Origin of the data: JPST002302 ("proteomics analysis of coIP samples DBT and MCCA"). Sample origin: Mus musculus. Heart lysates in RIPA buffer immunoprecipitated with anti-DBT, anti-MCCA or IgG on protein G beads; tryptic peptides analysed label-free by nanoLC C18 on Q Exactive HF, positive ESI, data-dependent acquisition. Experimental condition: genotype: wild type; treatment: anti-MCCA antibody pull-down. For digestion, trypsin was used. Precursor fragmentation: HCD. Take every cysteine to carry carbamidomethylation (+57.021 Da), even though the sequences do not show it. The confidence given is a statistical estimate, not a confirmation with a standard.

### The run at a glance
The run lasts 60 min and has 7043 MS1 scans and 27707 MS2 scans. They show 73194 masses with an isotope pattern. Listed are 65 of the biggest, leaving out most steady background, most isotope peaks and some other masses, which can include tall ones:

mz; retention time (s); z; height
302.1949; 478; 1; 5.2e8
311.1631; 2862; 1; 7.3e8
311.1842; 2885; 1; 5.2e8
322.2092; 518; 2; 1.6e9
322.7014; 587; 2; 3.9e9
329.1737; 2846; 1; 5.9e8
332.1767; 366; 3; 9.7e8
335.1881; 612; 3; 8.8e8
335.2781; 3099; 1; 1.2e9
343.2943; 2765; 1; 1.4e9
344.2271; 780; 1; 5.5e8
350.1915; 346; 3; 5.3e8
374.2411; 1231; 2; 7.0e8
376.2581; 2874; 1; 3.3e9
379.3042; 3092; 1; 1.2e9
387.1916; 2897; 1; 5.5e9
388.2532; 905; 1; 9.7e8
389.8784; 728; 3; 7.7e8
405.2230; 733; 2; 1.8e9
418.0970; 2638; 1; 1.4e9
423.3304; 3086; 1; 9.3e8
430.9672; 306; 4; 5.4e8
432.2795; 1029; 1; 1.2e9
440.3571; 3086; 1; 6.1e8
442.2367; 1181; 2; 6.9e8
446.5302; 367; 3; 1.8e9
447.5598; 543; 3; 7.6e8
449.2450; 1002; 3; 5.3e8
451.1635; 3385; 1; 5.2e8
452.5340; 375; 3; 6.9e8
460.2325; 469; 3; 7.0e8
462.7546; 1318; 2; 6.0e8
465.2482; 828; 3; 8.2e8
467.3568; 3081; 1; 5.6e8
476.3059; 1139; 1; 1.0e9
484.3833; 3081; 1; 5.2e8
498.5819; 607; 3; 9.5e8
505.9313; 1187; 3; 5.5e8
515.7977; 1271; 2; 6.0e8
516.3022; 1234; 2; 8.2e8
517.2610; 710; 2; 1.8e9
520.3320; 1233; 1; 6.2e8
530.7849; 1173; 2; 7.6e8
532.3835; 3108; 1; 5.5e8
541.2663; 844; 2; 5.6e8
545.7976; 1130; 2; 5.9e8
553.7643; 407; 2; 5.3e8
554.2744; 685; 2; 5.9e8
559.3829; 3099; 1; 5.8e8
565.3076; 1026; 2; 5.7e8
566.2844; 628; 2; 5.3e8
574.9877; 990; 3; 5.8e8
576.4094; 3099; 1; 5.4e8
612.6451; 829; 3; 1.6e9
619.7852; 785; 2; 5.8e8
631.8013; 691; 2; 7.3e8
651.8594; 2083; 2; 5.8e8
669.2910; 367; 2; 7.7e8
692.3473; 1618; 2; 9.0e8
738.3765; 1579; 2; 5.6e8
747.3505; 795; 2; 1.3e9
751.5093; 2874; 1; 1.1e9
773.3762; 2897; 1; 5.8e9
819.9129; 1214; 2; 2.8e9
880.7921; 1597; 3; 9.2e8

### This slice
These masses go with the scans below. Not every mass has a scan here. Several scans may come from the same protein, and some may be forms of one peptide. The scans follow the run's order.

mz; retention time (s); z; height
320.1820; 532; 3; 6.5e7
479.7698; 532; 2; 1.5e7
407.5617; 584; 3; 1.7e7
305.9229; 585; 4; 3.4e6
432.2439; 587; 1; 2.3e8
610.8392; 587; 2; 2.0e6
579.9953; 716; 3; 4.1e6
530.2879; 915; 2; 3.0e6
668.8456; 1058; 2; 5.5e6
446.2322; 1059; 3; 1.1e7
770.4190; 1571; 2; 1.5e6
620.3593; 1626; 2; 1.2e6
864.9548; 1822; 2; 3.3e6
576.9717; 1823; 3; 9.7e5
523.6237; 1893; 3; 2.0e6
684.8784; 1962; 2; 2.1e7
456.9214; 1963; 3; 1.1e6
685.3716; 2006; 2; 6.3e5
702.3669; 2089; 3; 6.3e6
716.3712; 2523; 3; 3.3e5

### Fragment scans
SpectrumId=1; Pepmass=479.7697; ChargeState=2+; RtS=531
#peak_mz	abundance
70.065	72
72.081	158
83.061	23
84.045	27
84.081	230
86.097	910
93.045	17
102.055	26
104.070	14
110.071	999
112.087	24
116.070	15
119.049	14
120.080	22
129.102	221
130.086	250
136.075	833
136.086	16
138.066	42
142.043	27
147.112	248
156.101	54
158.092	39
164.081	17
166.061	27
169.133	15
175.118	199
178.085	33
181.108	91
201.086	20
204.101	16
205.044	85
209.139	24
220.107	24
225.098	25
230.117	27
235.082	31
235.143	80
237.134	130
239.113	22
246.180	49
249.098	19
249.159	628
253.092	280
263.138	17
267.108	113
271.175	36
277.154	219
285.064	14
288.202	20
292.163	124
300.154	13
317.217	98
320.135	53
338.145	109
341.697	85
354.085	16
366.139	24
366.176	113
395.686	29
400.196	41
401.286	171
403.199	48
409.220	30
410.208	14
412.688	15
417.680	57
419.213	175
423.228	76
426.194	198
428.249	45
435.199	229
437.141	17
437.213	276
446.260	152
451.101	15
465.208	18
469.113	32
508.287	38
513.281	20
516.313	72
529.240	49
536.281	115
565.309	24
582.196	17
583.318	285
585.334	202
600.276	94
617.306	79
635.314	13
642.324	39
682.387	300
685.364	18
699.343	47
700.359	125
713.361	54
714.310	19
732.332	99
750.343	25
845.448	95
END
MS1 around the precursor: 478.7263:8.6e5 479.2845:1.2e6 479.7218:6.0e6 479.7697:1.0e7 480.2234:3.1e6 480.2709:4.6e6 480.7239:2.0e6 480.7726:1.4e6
Possible peptides:
  LYVHEAVK, 99%
Source protein: Plectin (Plec, Q9QXS1)
Matched peaks:
147.112	y1
246.180	y2
317.217	y3
446.260	y4
583.318	y5
292.163	y5(2+)
682.387	y6
341.697	y6(2+)
845.448	y7
423.228	y7(2+)
277.154	b2
513.281	b4
642.324	b5
713.361	b6
129.102	y1-H2O
130.086	y1-NH3
428.249	y4-H2O
565.309	y5-H2O
249.159	a2
685.364	a6
201.086	int. EA
209.139	int. VH-CO
235.143	int. YV-CO
237.134	int. VH
239.113	int. HE-CO
249.098	int. HE-H2O
263.138	int. YV
267.108	int. HE
300.154	int. EAV
320.135	int. HEA-H2O
338.145	int. HEA
366.176	int. VHE
400.196	int. YVH
437.213	int. VHEA
529.240	int. YVHE
72.081	imm. V
84.045	imm. E-H2O
84.081	imm. K-NH3
86.097	imm. L/I
102.055	imm. E
110.071	imm. H
136.075	imm. Y

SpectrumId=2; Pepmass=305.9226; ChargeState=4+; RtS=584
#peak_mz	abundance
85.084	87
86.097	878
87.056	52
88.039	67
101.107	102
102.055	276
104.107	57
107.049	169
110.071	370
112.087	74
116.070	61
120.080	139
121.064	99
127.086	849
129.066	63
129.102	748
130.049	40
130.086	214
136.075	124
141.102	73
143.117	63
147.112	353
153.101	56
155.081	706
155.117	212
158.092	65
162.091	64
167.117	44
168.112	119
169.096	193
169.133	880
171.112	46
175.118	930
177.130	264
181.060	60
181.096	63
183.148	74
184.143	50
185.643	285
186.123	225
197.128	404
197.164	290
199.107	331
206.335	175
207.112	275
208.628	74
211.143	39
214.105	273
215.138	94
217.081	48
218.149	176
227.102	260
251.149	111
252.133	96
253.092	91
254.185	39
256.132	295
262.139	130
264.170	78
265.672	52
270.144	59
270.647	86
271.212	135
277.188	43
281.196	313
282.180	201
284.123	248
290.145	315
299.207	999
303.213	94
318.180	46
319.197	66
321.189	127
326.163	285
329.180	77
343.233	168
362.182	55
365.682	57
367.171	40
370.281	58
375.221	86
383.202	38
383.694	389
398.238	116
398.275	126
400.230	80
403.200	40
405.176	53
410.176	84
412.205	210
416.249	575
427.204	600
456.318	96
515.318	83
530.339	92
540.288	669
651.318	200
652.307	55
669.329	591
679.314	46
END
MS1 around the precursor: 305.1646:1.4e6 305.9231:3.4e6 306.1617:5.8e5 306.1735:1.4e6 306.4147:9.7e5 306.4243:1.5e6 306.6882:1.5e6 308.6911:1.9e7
Possible peptides:
  KGLVGPELHDR, 99%
Source protein: Plectin (Plec, Q9QXS1)
Matched peaks:
175.118	y1
290.145	y2
427.204	y3
214.105	y3(2+)
540.288	y4
270.647	y4(2+)
669.329	y5
383.694	y6(2+)
256.132	y6(3+)
412.205	y7(2+)
186.123	b2
299.207	b3
398.275	b4
158.092	y1-NH3
410.176	y3-NH3
651.318	y5-H2O
652.307	y5-NH3
326.163	y5-H2O(2+)
403.200	y7-H2O(2+)
168.112	b2-H2O
169.096	b2-NH3
281.196	b3-H2O
282.180	b3-NH3
141.102	b3-H2O(2+)
101.107	a1
271.212	a3
370.281	a4
127.086	int. GP-CO
143.117	int. GL-CO
155.081	int. GP
171.112	int. GL
199.107	int. PE-CO
227.102	int. PE
251.149	int. LH
253.092	int. HD
284.123	int. GPE
86.097	imm. L/I
88.039	imm. D
102.055	imm. E
110.071	imm. H
112.087	imm. R-NH3

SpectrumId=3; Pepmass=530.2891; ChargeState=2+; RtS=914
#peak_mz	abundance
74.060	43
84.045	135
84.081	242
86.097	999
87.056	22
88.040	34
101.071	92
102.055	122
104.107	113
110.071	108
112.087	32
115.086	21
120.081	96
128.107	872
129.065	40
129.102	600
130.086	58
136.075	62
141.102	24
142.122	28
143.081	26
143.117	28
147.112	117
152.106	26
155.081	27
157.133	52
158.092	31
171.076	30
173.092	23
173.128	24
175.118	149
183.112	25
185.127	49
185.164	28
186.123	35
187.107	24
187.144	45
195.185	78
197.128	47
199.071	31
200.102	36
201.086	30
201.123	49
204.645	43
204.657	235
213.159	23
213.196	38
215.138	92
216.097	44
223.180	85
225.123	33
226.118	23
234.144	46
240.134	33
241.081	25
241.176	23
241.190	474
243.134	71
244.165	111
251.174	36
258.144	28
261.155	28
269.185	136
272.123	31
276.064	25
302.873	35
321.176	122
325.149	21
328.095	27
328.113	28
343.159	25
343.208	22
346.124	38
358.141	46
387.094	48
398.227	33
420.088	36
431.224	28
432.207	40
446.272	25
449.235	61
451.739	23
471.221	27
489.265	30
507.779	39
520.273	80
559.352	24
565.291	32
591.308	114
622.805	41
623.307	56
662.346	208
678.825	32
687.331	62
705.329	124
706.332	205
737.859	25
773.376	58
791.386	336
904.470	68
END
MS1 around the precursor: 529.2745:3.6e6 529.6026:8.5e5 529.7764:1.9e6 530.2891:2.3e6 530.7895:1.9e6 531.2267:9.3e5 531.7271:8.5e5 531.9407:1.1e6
Possible peptides:
  (ac)-LLEAAAQSSK, 85%
Source protein: Plectin (Plec, Q9QXS1)
Matched peaks:
147.112	y1
234.144	y2
321.176	y3
449.235	y4
520.273	y5
591.308	y6
662.346	y7
791.386	y8
904.470	y9
269.185	b2
398.227	b3
129.102	y1-H2O
130.086	y1-NH3
431.224	y4-H2O
432.207	y4-NH3
773.376	y8-H2O
251.174	b2-H2O
128.107	a1
241.190	a2
115.086	int. AA-CO
143.081	int. AA
173.092	int. EA-CO
200.102	int. AQ
201.086	int. EA
215.138	int. LE-CO
216.097	int. QS
225.123	int. LE-H2O
243.134	int. LE
272.123	int. EAA
343.159	int. EAAA
84.045	imm. E-H2O
84.081	imm. K-NH3
86.097	imm. L/I
101.071	imm. Q
102.055	imm. E

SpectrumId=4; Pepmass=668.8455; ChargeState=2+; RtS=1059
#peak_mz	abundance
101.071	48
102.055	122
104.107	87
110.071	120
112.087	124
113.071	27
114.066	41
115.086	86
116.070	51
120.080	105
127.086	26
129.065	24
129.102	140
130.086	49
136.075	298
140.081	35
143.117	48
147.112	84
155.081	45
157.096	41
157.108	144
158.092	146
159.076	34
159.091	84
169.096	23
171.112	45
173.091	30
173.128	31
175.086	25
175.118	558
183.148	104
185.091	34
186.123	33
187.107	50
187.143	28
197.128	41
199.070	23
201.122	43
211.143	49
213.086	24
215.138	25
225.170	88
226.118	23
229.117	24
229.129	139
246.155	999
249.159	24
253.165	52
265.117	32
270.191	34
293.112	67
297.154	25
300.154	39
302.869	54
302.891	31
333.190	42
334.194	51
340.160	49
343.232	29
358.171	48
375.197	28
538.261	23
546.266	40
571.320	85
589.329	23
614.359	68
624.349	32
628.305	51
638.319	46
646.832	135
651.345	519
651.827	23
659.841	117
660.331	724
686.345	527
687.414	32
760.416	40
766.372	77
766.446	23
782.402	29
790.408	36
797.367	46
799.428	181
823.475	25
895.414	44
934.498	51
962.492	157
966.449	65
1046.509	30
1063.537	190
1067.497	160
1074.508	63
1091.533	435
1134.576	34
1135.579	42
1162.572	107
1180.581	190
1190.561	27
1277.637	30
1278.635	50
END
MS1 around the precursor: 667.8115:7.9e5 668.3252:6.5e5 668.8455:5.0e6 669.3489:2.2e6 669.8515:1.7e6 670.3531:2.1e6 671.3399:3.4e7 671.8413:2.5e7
Possible peptides:
  RLTAEDLYEAR, 99%
Source protein: Plectin (Plec, Q9QXS1)
Matched peaks:
175.118	y1
246.155	y2
375.197	y3
538.261	y4
651.345	y5
766.372	y6
895.414	y7
966.449	y8
1067.497	y9
1180.581	y10
270.191	b2
571.320	b5
686.345	b6
799.428	b7
962.492	b8
1091.533	b9
546.266	b9(2+)
1162.572	b10
157.108	y1-H2O
158.092	y1-NH3
229.129	y2-NH3
358.171	y3-NH3
253.165	b2-NH3
782.402	b7-NH3
1074.508	b9-NH3
934.498	a8
1063.537	a9
1134.576	a10
659.841	prec-H2O(2+)
660.331	prec-NH3(2+)
155.081	int. TA-H2O
173.091	int. TA
187.143	int. LT-CO
197.128	int. LT-H2O
201.122	int. DL-CO
215.138	int. LT
229.117	int. DL
265.117	int. YE-CO
293.112	int. YE
102.055	imm. E
112.087	imm. R-NH3
136.075	imm. Y
1135.579	a10 isotope

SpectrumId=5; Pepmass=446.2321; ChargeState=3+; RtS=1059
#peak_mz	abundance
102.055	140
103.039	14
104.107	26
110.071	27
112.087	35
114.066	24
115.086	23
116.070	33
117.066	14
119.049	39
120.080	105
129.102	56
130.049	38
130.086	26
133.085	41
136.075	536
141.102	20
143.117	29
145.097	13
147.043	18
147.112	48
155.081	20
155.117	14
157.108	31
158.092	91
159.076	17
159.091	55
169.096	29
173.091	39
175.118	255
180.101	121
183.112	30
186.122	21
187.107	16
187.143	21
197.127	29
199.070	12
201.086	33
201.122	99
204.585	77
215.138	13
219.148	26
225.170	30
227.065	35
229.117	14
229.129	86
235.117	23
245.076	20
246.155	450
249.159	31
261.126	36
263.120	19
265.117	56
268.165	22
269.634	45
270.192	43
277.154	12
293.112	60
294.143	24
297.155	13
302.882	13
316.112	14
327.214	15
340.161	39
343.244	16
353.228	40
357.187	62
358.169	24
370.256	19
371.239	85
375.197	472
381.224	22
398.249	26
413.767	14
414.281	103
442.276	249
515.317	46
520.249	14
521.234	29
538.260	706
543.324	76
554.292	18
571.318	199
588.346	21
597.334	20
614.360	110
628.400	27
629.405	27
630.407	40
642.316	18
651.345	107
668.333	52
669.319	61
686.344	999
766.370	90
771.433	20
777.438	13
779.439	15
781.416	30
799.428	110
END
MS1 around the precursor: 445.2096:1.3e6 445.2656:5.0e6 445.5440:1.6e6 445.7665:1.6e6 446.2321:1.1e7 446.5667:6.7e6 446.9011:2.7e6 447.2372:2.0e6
The same neutral mass as scan 4, at another charge and at about the same time. Shared peaks include that scan's b6, b7, y1, y2, y3, y4, y5 and y6.
Possible peptides:
  RLTAEDLYEAR, 99%
Source protein: Plectin (Plec, Q9QXS1)
Matched peaks:
175.118	y1
246.155	y2
375.197	y3
538.260	y4
269.634	y4(2+)
651.345	y5
766.370	y6
270.192	b2
371.239	b3
186.122	b3(2+)
442.276	b4
571.318	b5
686.344	b6
799.428	b7
157.108	y1-H2O
158.092	y1-NH3
229.129	y2-NH3
357.187	y3-H2O
358.169	y3-NH3
520.249	y4-H2O
521.234	y4-NH3
353.228	b3-H2O
554.292	b5-NH3
277.154	b5-H2O(2+)
668.333	b6-H2O
669.319	b6-NH3
781.416	b7-H2O
343.244	a3
414.281	a4
543.324	a5
771.433	a7
145.097	int. TA-CO
155.081	int. TA-H2O
173.091	int. TA
187.143	int. LT-CO
197.127	int. LT-H2O
201.086	int. AE
201.122	int. DL-CO
215.138	int. LT
227.065	int. ED-H2O
229.117	int. DL
245.076	int. ED
265.117	int. YE-CO
293.112	int. YE
316.112	int. AED
102.055	imm. E
112.087	imm. R-NH3
136.075	imm. Y

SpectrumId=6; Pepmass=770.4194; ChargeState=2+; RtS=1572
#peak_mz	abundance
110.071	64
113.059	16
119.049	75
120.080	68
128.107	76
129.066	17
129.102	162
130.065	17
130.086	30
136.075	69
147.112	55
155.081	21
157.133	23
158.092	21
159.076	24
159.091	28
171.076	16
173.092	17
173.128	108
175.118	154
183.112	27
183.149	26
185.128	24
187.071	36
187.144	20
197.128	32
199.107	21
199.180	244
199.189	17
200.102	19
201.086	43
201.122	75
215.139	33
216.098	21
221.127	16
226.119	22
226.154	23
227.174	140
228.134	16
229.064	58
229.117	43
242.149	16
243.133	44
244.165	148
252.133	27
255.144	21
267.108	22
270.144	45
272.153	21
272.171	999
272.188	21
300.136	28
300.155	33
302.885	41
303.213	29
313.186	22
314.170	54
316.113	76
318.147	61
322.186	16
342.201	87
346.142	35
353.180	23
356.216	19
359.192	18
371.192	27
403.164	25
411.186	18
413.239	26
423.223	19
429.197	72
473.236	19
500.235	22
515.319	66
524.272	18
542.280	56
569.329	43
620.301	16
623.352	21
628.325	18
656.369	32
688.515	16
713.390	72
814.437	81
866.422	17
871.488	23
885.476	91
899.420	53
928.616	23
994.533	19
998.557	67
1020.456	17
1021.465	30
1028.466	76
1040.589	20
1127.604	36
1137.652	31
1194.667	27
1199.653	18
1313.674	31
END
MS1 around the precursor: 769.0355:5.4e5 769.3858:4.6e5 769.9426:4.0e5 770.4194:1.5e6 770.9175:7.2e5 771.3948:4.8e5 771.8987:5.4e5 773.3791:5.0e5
Possible peptides:
  LLDAQ(deam)LATGGIVDPR, 99%
Source protein: Plectin (Plec, Q9QXS1)
Matched peaks:
175.118	y1
272.171	y2
656.369	y6
713.390	y7
814.437	y8
885.476	y9
998.557	y10
1127.604	y11
1313.674	y13
227.174	b2
342.201	b3
413.239	b4
542.280	b5
158.092	y1-NH3
255.144	y2-NH3
524.272	b5-H2O
199.180	a2
155.081	int. AT-H2O
157.133	int. LA-CO
159.076	int. TG
173.092	int. AT
185.128	int. LA
187.071	int. DA
201.086	int. AQ(deam)
201.122	int. LD-CO
215.139	int. Q(deam)L-CO
216.098	int. TGG
228.134	int. GGI
229.117	int. LD
243.133	int. Q(deam)L
300.155	int. LDA
314.170	int. AQ(deam)L
316.113	int. DAQ(deam)
429.197	int. LDAQ(deam)

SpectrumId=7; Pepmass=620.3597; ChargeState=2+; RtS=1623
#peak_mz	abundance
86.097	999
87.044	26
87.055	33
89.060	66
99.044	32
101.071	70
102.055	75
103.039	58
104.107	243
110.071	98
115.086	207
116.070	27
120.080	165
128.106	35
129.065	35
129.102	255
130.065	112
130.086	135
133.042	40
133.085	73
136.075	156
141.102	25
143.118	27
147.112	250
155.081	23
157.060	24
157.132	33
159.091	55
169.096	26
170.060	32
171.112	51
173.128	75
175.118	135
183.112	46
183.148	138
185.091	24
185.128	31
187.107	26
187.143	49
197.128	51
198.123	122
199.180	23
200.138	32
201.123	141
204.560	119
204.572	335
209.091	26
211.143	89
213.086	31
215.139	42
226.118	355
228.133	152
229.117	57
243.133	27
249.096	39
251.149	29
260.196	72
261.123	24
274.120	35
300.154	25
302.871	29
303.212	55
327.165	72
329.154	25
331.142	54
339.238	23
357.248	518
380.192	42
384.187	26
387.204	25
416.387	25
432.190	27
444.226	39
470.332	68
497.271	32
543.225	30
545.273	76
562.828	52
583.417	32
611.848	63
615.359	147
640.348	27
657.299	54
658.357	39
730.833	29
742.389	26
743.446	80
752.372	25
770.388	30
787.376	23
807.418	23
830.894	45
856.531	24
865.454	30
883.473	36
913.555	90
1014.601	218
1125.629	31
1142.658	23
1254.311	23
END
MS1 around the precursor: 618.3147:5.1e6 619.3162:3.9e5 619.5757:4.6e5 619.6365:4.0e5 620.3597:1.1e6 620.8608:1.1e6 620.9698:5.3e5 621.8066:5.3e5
Possible peptides:
  PQTGLCLLPLK, 99%
Source protein: Plectin (Plec, Q9QXS1)
Matched peaks:
147.112	y1
260.196	y2
357.248	y3
470.332	y4
583.417	y5
743.446	y6
856.531	y7
913.555	y8
1014.601	y9
1142.658	y10
226.118	b2
327.165	b3
384.187	b4
497.271	b5
657.299	b6
770.388	b7
883.473	b8
129.102	y1-H2O
130.086	y1-NH3
339.238	y3-H2O
1125.629	y10-NH3
562.828	y10-H2O(2+)
209.091	b2-NH3
752.372	b7-H2O
865.454	b8-H2O
198.123	a2
742.389	a7
611.848	prec-NH3(2+)
143.118	int. GL-CO
171.112	int. GL
183.148	int. LP-CO
211.143	int. LP
274.120	int. LC
331.142	int. GLC
387.204	int. LCL
432.190	int. TGLC
444.226	int. GLCL
86.097	imm. L/I
101.071	imm. Q
133.042	imm. C(cam)

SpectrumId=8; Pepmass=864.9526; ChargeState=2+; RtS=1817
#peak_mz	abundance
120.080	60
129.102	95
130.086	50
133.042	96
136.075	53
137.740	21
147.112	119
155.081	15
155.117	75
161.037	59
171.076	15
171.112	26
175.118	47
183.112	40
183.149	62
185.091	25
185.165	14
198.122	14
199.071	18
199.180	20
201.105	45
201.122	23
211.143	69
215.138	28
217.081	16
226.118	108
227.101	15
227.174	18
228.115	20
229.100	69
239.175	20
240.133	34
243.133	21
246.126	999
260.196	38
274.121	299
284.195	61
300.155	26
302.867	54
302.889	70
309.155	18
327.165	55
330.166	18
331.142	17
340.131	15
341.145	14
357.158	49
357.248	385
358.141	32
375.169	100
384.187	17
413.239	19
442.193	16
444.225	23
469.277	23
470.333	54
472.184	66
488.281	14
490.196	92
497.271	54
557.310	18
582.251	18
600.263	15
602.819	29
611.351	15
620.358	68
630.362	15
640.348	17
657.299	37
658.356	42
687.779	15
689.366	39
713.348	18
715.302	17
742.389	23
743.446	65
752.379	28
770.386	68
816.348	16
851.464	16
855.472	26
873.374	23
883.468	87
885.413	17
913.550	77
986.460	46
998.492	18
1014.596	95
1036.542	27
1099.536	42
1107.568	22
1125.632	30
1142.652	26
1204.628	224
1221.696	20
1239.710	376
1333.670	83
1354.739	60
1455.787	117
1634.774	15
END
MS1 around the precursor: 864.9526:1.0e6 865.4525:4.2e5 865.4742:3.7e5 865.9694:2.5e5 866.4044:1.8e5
Against scan 7, this peptide measures about 489.19 Da heavier. The peaks in common include that scan's y1, y2, y3, y4, y6, y8, y9 and y10. Moved by the same mass: scan 7's b2 to 715.302 (b6 here), b3 to 816.348 (b7 here), b4 to 873.374 (b8 here), b5 to 986.460 (b9 here).
Possible peptides:
  CITDPQTGLCLLPLK, 98%
Source protein: Plectin (Plec, Q9QXS1)
Matched peaks:
147.112	y1
260.196	y2
357.248	y3
470.333	y4
743.446	y6
913.550	y8
1014.596	y9
1142.652	y10
1239.710	y11
620.358	y11(2+)
1354.739	y12
1455.787	y13
274.121	b2
375.169	b3
490.196	b4
715.302	b6
816.348	b7
873.374	b8
986.460	b9
129.102	y1-H2O
130.086	y1-NH3
1125.632	y10-NH3
1221.696	y11-H2O
611.351	y11-H2O(2+)
357.158	b3-H2O
472.184	b4-H2O
133.042	a1
246.126	a2
171.112	int. GL
183.149	int. LP-CO
198.122	int. PQ-CO
199.071	int. TD-H2O
199.180	int. LL-CO
211.143	int. LP
215.138	int. IT
217.081	int. TD
226.118	int. PQ
227.174	int. LL
309.155	int. PQT-H2O
327.165	int. PQT
330.166	int. ITD
331.142	int. GLC
341.145	int. DPQ
384.187	int. PQTG
442.193	int. TDPQ
444.225	int. GLCL
497.271	int. PQTGL
657.299	int. PQTGLC

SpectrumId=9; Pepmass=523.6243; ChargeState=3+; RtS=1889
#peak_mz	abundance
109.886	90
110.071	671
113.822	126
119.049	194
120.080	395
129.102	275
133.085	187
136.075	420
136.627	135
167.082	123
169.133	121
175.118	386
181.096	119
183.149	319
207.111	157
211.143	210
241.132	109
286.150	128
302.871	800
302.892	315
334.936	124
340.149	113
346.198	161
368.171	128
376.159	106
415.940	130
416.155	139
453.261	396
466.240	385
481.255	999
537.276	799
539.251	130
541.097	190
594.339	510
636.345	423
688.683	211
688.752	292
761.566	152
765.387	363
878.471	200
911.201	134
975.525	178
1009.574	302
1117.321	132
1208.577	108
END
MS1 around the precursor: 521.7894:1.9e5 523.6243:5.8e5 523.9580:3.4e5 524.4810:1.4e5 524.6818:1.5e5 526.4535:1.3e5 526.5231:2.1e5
Possible peptides:
  (+26)-LGFHLPLEVAYQR, 85%
Source protein: Plectin (Plec, Q9QXS1)
Matched peaks:
175.118	y1
466.240	y3
537.276	y4
636.345	y5
765.387	y6
878.471	y7
975.525	y8
481.255	b4
241.132	b4(2+)
594.339	b5
346.198	b6(2+)
286.150	y2-NH3
169.133	a2
453.261	a4
183.149	int. LP-CO
211.143	int. LP
110.071	imm. H
120.080	imm. F
136.075	imm. Y

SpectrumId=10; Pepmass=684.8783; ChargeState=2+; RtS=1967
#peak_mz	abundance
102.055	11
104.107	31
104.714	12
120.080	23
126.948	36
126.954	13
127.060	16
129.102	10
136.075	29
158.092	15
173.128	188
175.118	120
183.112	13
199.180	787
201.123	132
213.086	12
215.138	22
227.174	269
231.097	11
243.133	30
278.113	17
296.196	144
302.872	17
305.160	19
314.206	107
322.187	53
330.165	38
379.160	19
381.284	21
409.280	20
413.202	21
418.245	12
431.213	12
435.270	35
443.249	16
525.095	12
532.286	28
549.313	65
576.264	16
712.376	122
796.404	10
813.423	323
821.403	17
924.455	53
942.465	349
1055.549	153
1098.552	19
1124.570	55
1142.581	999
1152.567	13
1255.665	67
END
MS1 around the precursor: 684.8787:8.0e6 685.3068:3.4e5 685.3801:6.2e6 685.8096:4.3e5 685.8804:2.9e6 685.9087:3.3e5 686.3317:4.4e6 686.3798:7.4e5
Possible peptides:
  IISLETYNLFR, 99%
Source protein: Plectin (Plec, Q9QXS1)
Matched peaks:
175.118	y1
322.187	y2
435.270	y3
549.313	y4
712.376	y5
813.423	y6
942.465	y7
1055.549	y8
1142.581	y9
1255.665	y10
227.174	b2
314.206	b3
158.092	y1-NH3
305.160	y2-NH3
418.245	y3-NH3
532.286	y4-NH3
796.404	y6-NH3
924.455	y7-H2O
1124.570	y9-H2O
296.196	b3-H2O
409.280	b4-H2O
199.180	a2
173.128	int. IS-CO
183.112	int. IS-H2O
201.123	int. IS
213.086	int. ET-H2O
215.138	int. LE-CO
231.097	int. ET
243.133	int. LE
278.113	int. YN
330.165	int. SLE
379.160	int. TYN
431.213	int. SLET
443.249	int. ISLE
102.055	imm. E
120.080	imm. F
136.075	imm. Y

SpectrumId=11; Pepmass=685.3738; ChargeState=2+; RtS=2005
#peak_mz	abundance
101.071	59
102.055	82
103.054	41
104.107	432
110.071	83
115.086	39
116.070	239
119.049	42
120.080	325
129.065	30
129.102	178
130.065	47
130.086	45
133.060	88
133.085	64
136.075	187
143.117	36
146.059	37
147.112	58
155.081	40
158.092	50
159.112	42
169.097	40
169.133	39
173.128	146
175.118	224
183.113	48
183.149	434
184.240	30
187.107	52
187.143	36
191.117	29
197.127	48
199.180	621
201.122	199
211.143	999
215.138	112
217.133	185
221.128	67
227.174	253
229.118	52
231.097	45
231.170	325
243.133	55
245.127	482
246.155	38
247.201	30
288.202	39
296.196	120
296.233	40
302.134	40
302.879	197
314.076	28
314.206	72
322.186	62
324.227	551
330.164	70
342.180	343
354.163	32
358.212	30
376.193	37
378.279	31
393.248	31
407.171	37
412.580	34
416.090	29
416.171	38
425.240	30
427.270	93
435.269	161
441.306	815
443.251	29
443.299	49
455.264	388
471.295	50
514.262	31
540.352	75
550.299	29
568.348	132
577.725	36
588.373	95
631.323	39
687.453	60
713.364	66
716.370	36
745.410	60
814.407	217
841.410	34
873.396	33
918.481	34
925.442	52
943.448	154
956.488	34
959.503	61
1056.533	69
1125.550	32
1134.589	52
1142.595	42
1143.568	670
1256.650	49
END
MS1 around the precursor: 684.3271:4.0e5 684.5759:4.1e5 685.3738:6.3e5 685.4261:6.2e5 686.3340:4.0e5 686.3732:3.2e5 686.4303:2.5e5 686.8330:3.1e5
Against scan 10, the neutral mass is about 0.99 Da heavier. Shared peaks include scan 10's b2, b3, y1, y2 and y3. Shifted by that mass: scan 10's y4 to 550.299, y5 to 713.364, y6 to 814.407, y7 to 943.448, y8 to 1056.533.
Possible peptides:
  IISLETYN(deam)LFR, 99%
Source protein: Plectin (Plec, Q9QXS1)
Matched peaks:
175.118	y1
322.186	y2
435.269	y3
550.299	y4
713.364	y5
814.407	y6
943.448	y7
1056.533	y8
1143.568	y9
1256.650	y10
227.174	b2
314.206	b3
158.092	y1-NH3
925.442	y7-H2O
1125.550	y9-H2O
296.196	b3-H2O
199.180	a2
330.164	int. SLE
443.251	int. ISLE
102.055	imm. E
120.080	imm. F
136.075	imm. Y

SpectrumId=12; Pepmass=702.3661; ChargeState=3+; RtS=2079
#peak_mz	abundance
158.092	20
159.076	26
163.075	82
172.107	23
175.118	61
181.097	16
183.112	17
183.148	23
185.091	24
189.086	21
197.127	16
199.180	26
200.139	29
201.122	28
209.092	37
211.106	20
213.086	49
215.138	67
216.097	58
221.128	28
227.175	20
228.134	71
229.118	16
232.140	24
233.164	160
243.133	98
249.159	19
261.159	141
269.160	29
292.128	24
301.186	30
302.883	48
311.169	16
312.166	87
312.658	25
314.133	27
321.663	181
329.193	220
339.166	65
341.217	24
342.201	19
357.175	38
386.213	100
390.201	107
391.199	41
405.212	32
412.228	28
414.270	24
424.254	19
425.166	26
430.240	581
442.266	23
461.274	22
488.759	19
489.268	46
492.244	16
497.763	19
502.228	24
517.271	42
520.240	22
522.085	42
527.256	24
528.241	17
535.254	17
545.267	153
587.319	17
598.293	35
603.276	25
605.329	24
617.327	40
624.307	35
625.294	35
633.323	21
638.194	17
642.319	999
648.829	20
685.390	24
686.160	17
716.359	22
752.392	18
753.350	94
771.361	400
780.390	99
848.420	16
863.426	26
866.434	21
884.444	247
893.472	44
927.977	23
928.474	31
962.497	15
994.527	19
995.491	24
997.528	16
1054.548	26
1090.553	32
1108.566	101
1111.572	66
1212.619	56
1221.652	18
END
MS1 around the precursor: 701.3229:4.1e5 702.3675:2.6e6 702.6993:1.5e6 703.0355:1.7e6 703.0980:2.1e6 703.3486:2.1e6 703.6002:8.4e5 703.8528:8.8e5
Possible peptides:
  FLEVQYLTGGLIEPDTPGR, 99%
Source protein: Plectin (Plec, Q9QXS1)
Matched peaks:
175.118	y1
232.140	y2
329.193	y3
430.240	y4
545.267	y5
642.319	y6
321.663	y6(2+)
771.361	y7
884.444	y8
997.528	y9
1054.548	y10
1111.572	y11
1212.619	y12
261.159	b2
390.201	b3
489.268	b4
617.327	b5
780.390	b6
893.472	b7
994.527	b8
1108.566	b10
1221.652	b11
158.092	y1-NH3
312.166	y3-NH3
412.228	y4-H2O
527.256	y5-H2O
528.241	y5-NH3
624.307	y6-H2O
625.294	y6-NH3
312.658	y6-H2O(2+)
753.350	y7-H2O
866.434	y8-H2O
598.293	y12-NH3(2+)
1090.553	b10-H2O
233.164	a2
461.274	a4
752.392	a6
159.076	int. TG
185.091	int. PD-CO
197.127	int. LT-H2O
199.180	int. LI-CO
200.139	int. VQ-CO
201.122	int. EV-CO
211.106	int. EV-H2O
213.086	int. PD
215.138	int. LT
216.097	int. TGG
227.175	int. LI
228.134	int. VQ
229.118	int. EV
243.133	int. LE
292.128	int. QY
314.133	int. PDT
339.166	int. EVQ-H2O
341.217	int. GGLI
342.201	int. LEV
357.175	int. EVQ
391.199	int. VQY
405.212	int. QYL
520.240	int. EVQY

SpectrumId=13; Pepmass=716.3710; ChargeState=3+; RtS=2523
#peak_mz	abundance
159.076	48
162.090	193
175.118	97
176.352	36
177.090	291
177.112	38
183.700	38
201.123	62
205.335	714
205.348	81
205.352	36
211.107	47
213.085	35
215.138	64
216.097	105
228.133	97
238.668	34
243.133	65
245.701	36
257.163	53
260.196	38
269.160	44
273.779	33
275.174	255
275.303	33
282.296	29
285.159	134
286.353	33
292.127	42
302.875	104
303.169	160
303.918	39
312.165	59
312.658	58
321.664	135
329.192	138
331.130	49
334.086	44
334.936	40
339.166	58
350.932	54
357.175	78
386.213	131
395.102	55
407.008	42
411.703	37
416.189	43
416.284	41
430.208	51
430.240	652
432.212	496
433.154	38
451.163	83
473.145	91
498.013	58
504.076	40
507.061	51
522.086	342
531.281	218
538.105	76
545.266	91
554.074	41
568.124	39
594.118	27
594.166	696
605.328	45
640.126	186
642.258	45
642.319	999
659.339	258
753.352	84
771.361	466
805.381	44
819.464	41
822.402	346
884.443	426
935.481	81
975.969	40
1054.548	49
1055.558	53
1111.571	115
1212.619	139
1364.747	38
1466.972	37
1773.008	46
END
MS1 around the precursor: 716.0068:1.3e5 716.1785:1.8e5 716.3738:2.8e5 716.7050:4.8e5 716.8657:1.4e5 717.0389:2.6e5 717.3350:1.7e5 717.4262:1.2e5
Relative to scan 12, the neutral mass is about 42.01 Da heavier. Shared peaks include scan 12's y5, y6, y6(2+), y7, y8, y10, y11 and y12. Moved by the same mass: scan 12's b2 to 303.169, b3 to 432.212, b4 to 531.281, b5 to 659.339, b6 to 822.402.
Possible peptides:
  (ac)-FLEVQYLTGGLIEPDTPGR, 85%
Source protein: Plectin (Plec, Q9QXS1)
Matched peaks:
175.118	y1
329.192	y3
430.240	y4
545.266	y5
642.319	y6
321.664	y6(2+)
771.361	y7
884.443	y8
1054.548	y10
1111.571	y11
1212.619	y12
303.169	b2
432.212	b3
531.281	b4
659.339	b5
822.402	b6
935.481	b7
312.165	y3-NH3
312.658	y6-H2O(2+)
753.352	y7-H2O
285.159	b2-H2O
805.381	b6-NH3
162.090	a1
275.174	a2
159.076	int. TG
213.085	int. PD
215.138	int. LT
216.097	int. TGG
228.133	int. VQ
243.133	int. LE
292.127	int. QY
339.166	int. EVQ-H2O
357.175	int. EVQ
1055.558	y10 isotope

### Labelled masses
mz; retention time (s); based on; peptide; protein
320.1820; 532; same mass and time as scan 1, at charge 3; LYVHEAVK; Plec
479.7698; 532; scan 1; LYVHEAVK; Plec
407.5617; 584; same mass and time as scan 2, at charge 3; KGLVGPELHDR; Plec
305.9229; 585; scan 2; KGLVGPELHDR; Plec
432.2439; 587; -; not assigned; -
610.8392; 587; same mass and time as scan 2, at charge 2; KGLVGPELHDR; Plec
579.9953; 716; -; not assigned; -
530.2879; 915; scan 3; (ac)-LLEAAAQSSK; Plec
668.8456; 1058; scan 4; RLTAEDLYEAR; Plec
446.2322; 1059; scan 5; RLTAEDLYEAR; Plec
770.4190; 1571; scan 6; LLDAQ(deam)LATGGIVDPR; Plec
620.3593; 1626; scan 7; PQTGLCLLPLK; Plec
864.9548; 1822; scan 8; CITDPQTGLCLLPLK; Plec
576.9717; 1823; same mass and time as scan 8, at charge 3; CITDPQTGLCLLPLK; Plec
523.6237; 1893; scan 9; (+26)-LGFHLPLEVAYQR; Plec
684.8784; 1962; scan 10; IISLETYNLFR; Plec
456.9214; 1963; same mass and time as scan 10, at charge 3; IISLETYNLFR; Plec
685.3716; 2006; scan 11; IISLETYN(deam)LFR; Plec
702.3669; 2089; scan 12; FLEVQYLTGGLIEPDTPGR; Plec
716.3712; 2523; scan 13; (ac)-FLEVQYLTGGLIEPDTPGR; Plec

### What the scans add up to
- Scans 1, 2, 3, 4, 5, 6, 7, 8, 9, 10, 11, 12 and 13: 10 peptides of Plectin (Plec, Q9QXS1). These scans cover residues 3551-3558, 3790-3811, 3894-3904, 3943-3970, 4252-4266, 4531-4549 and 4607-4616 of its 4691 residues.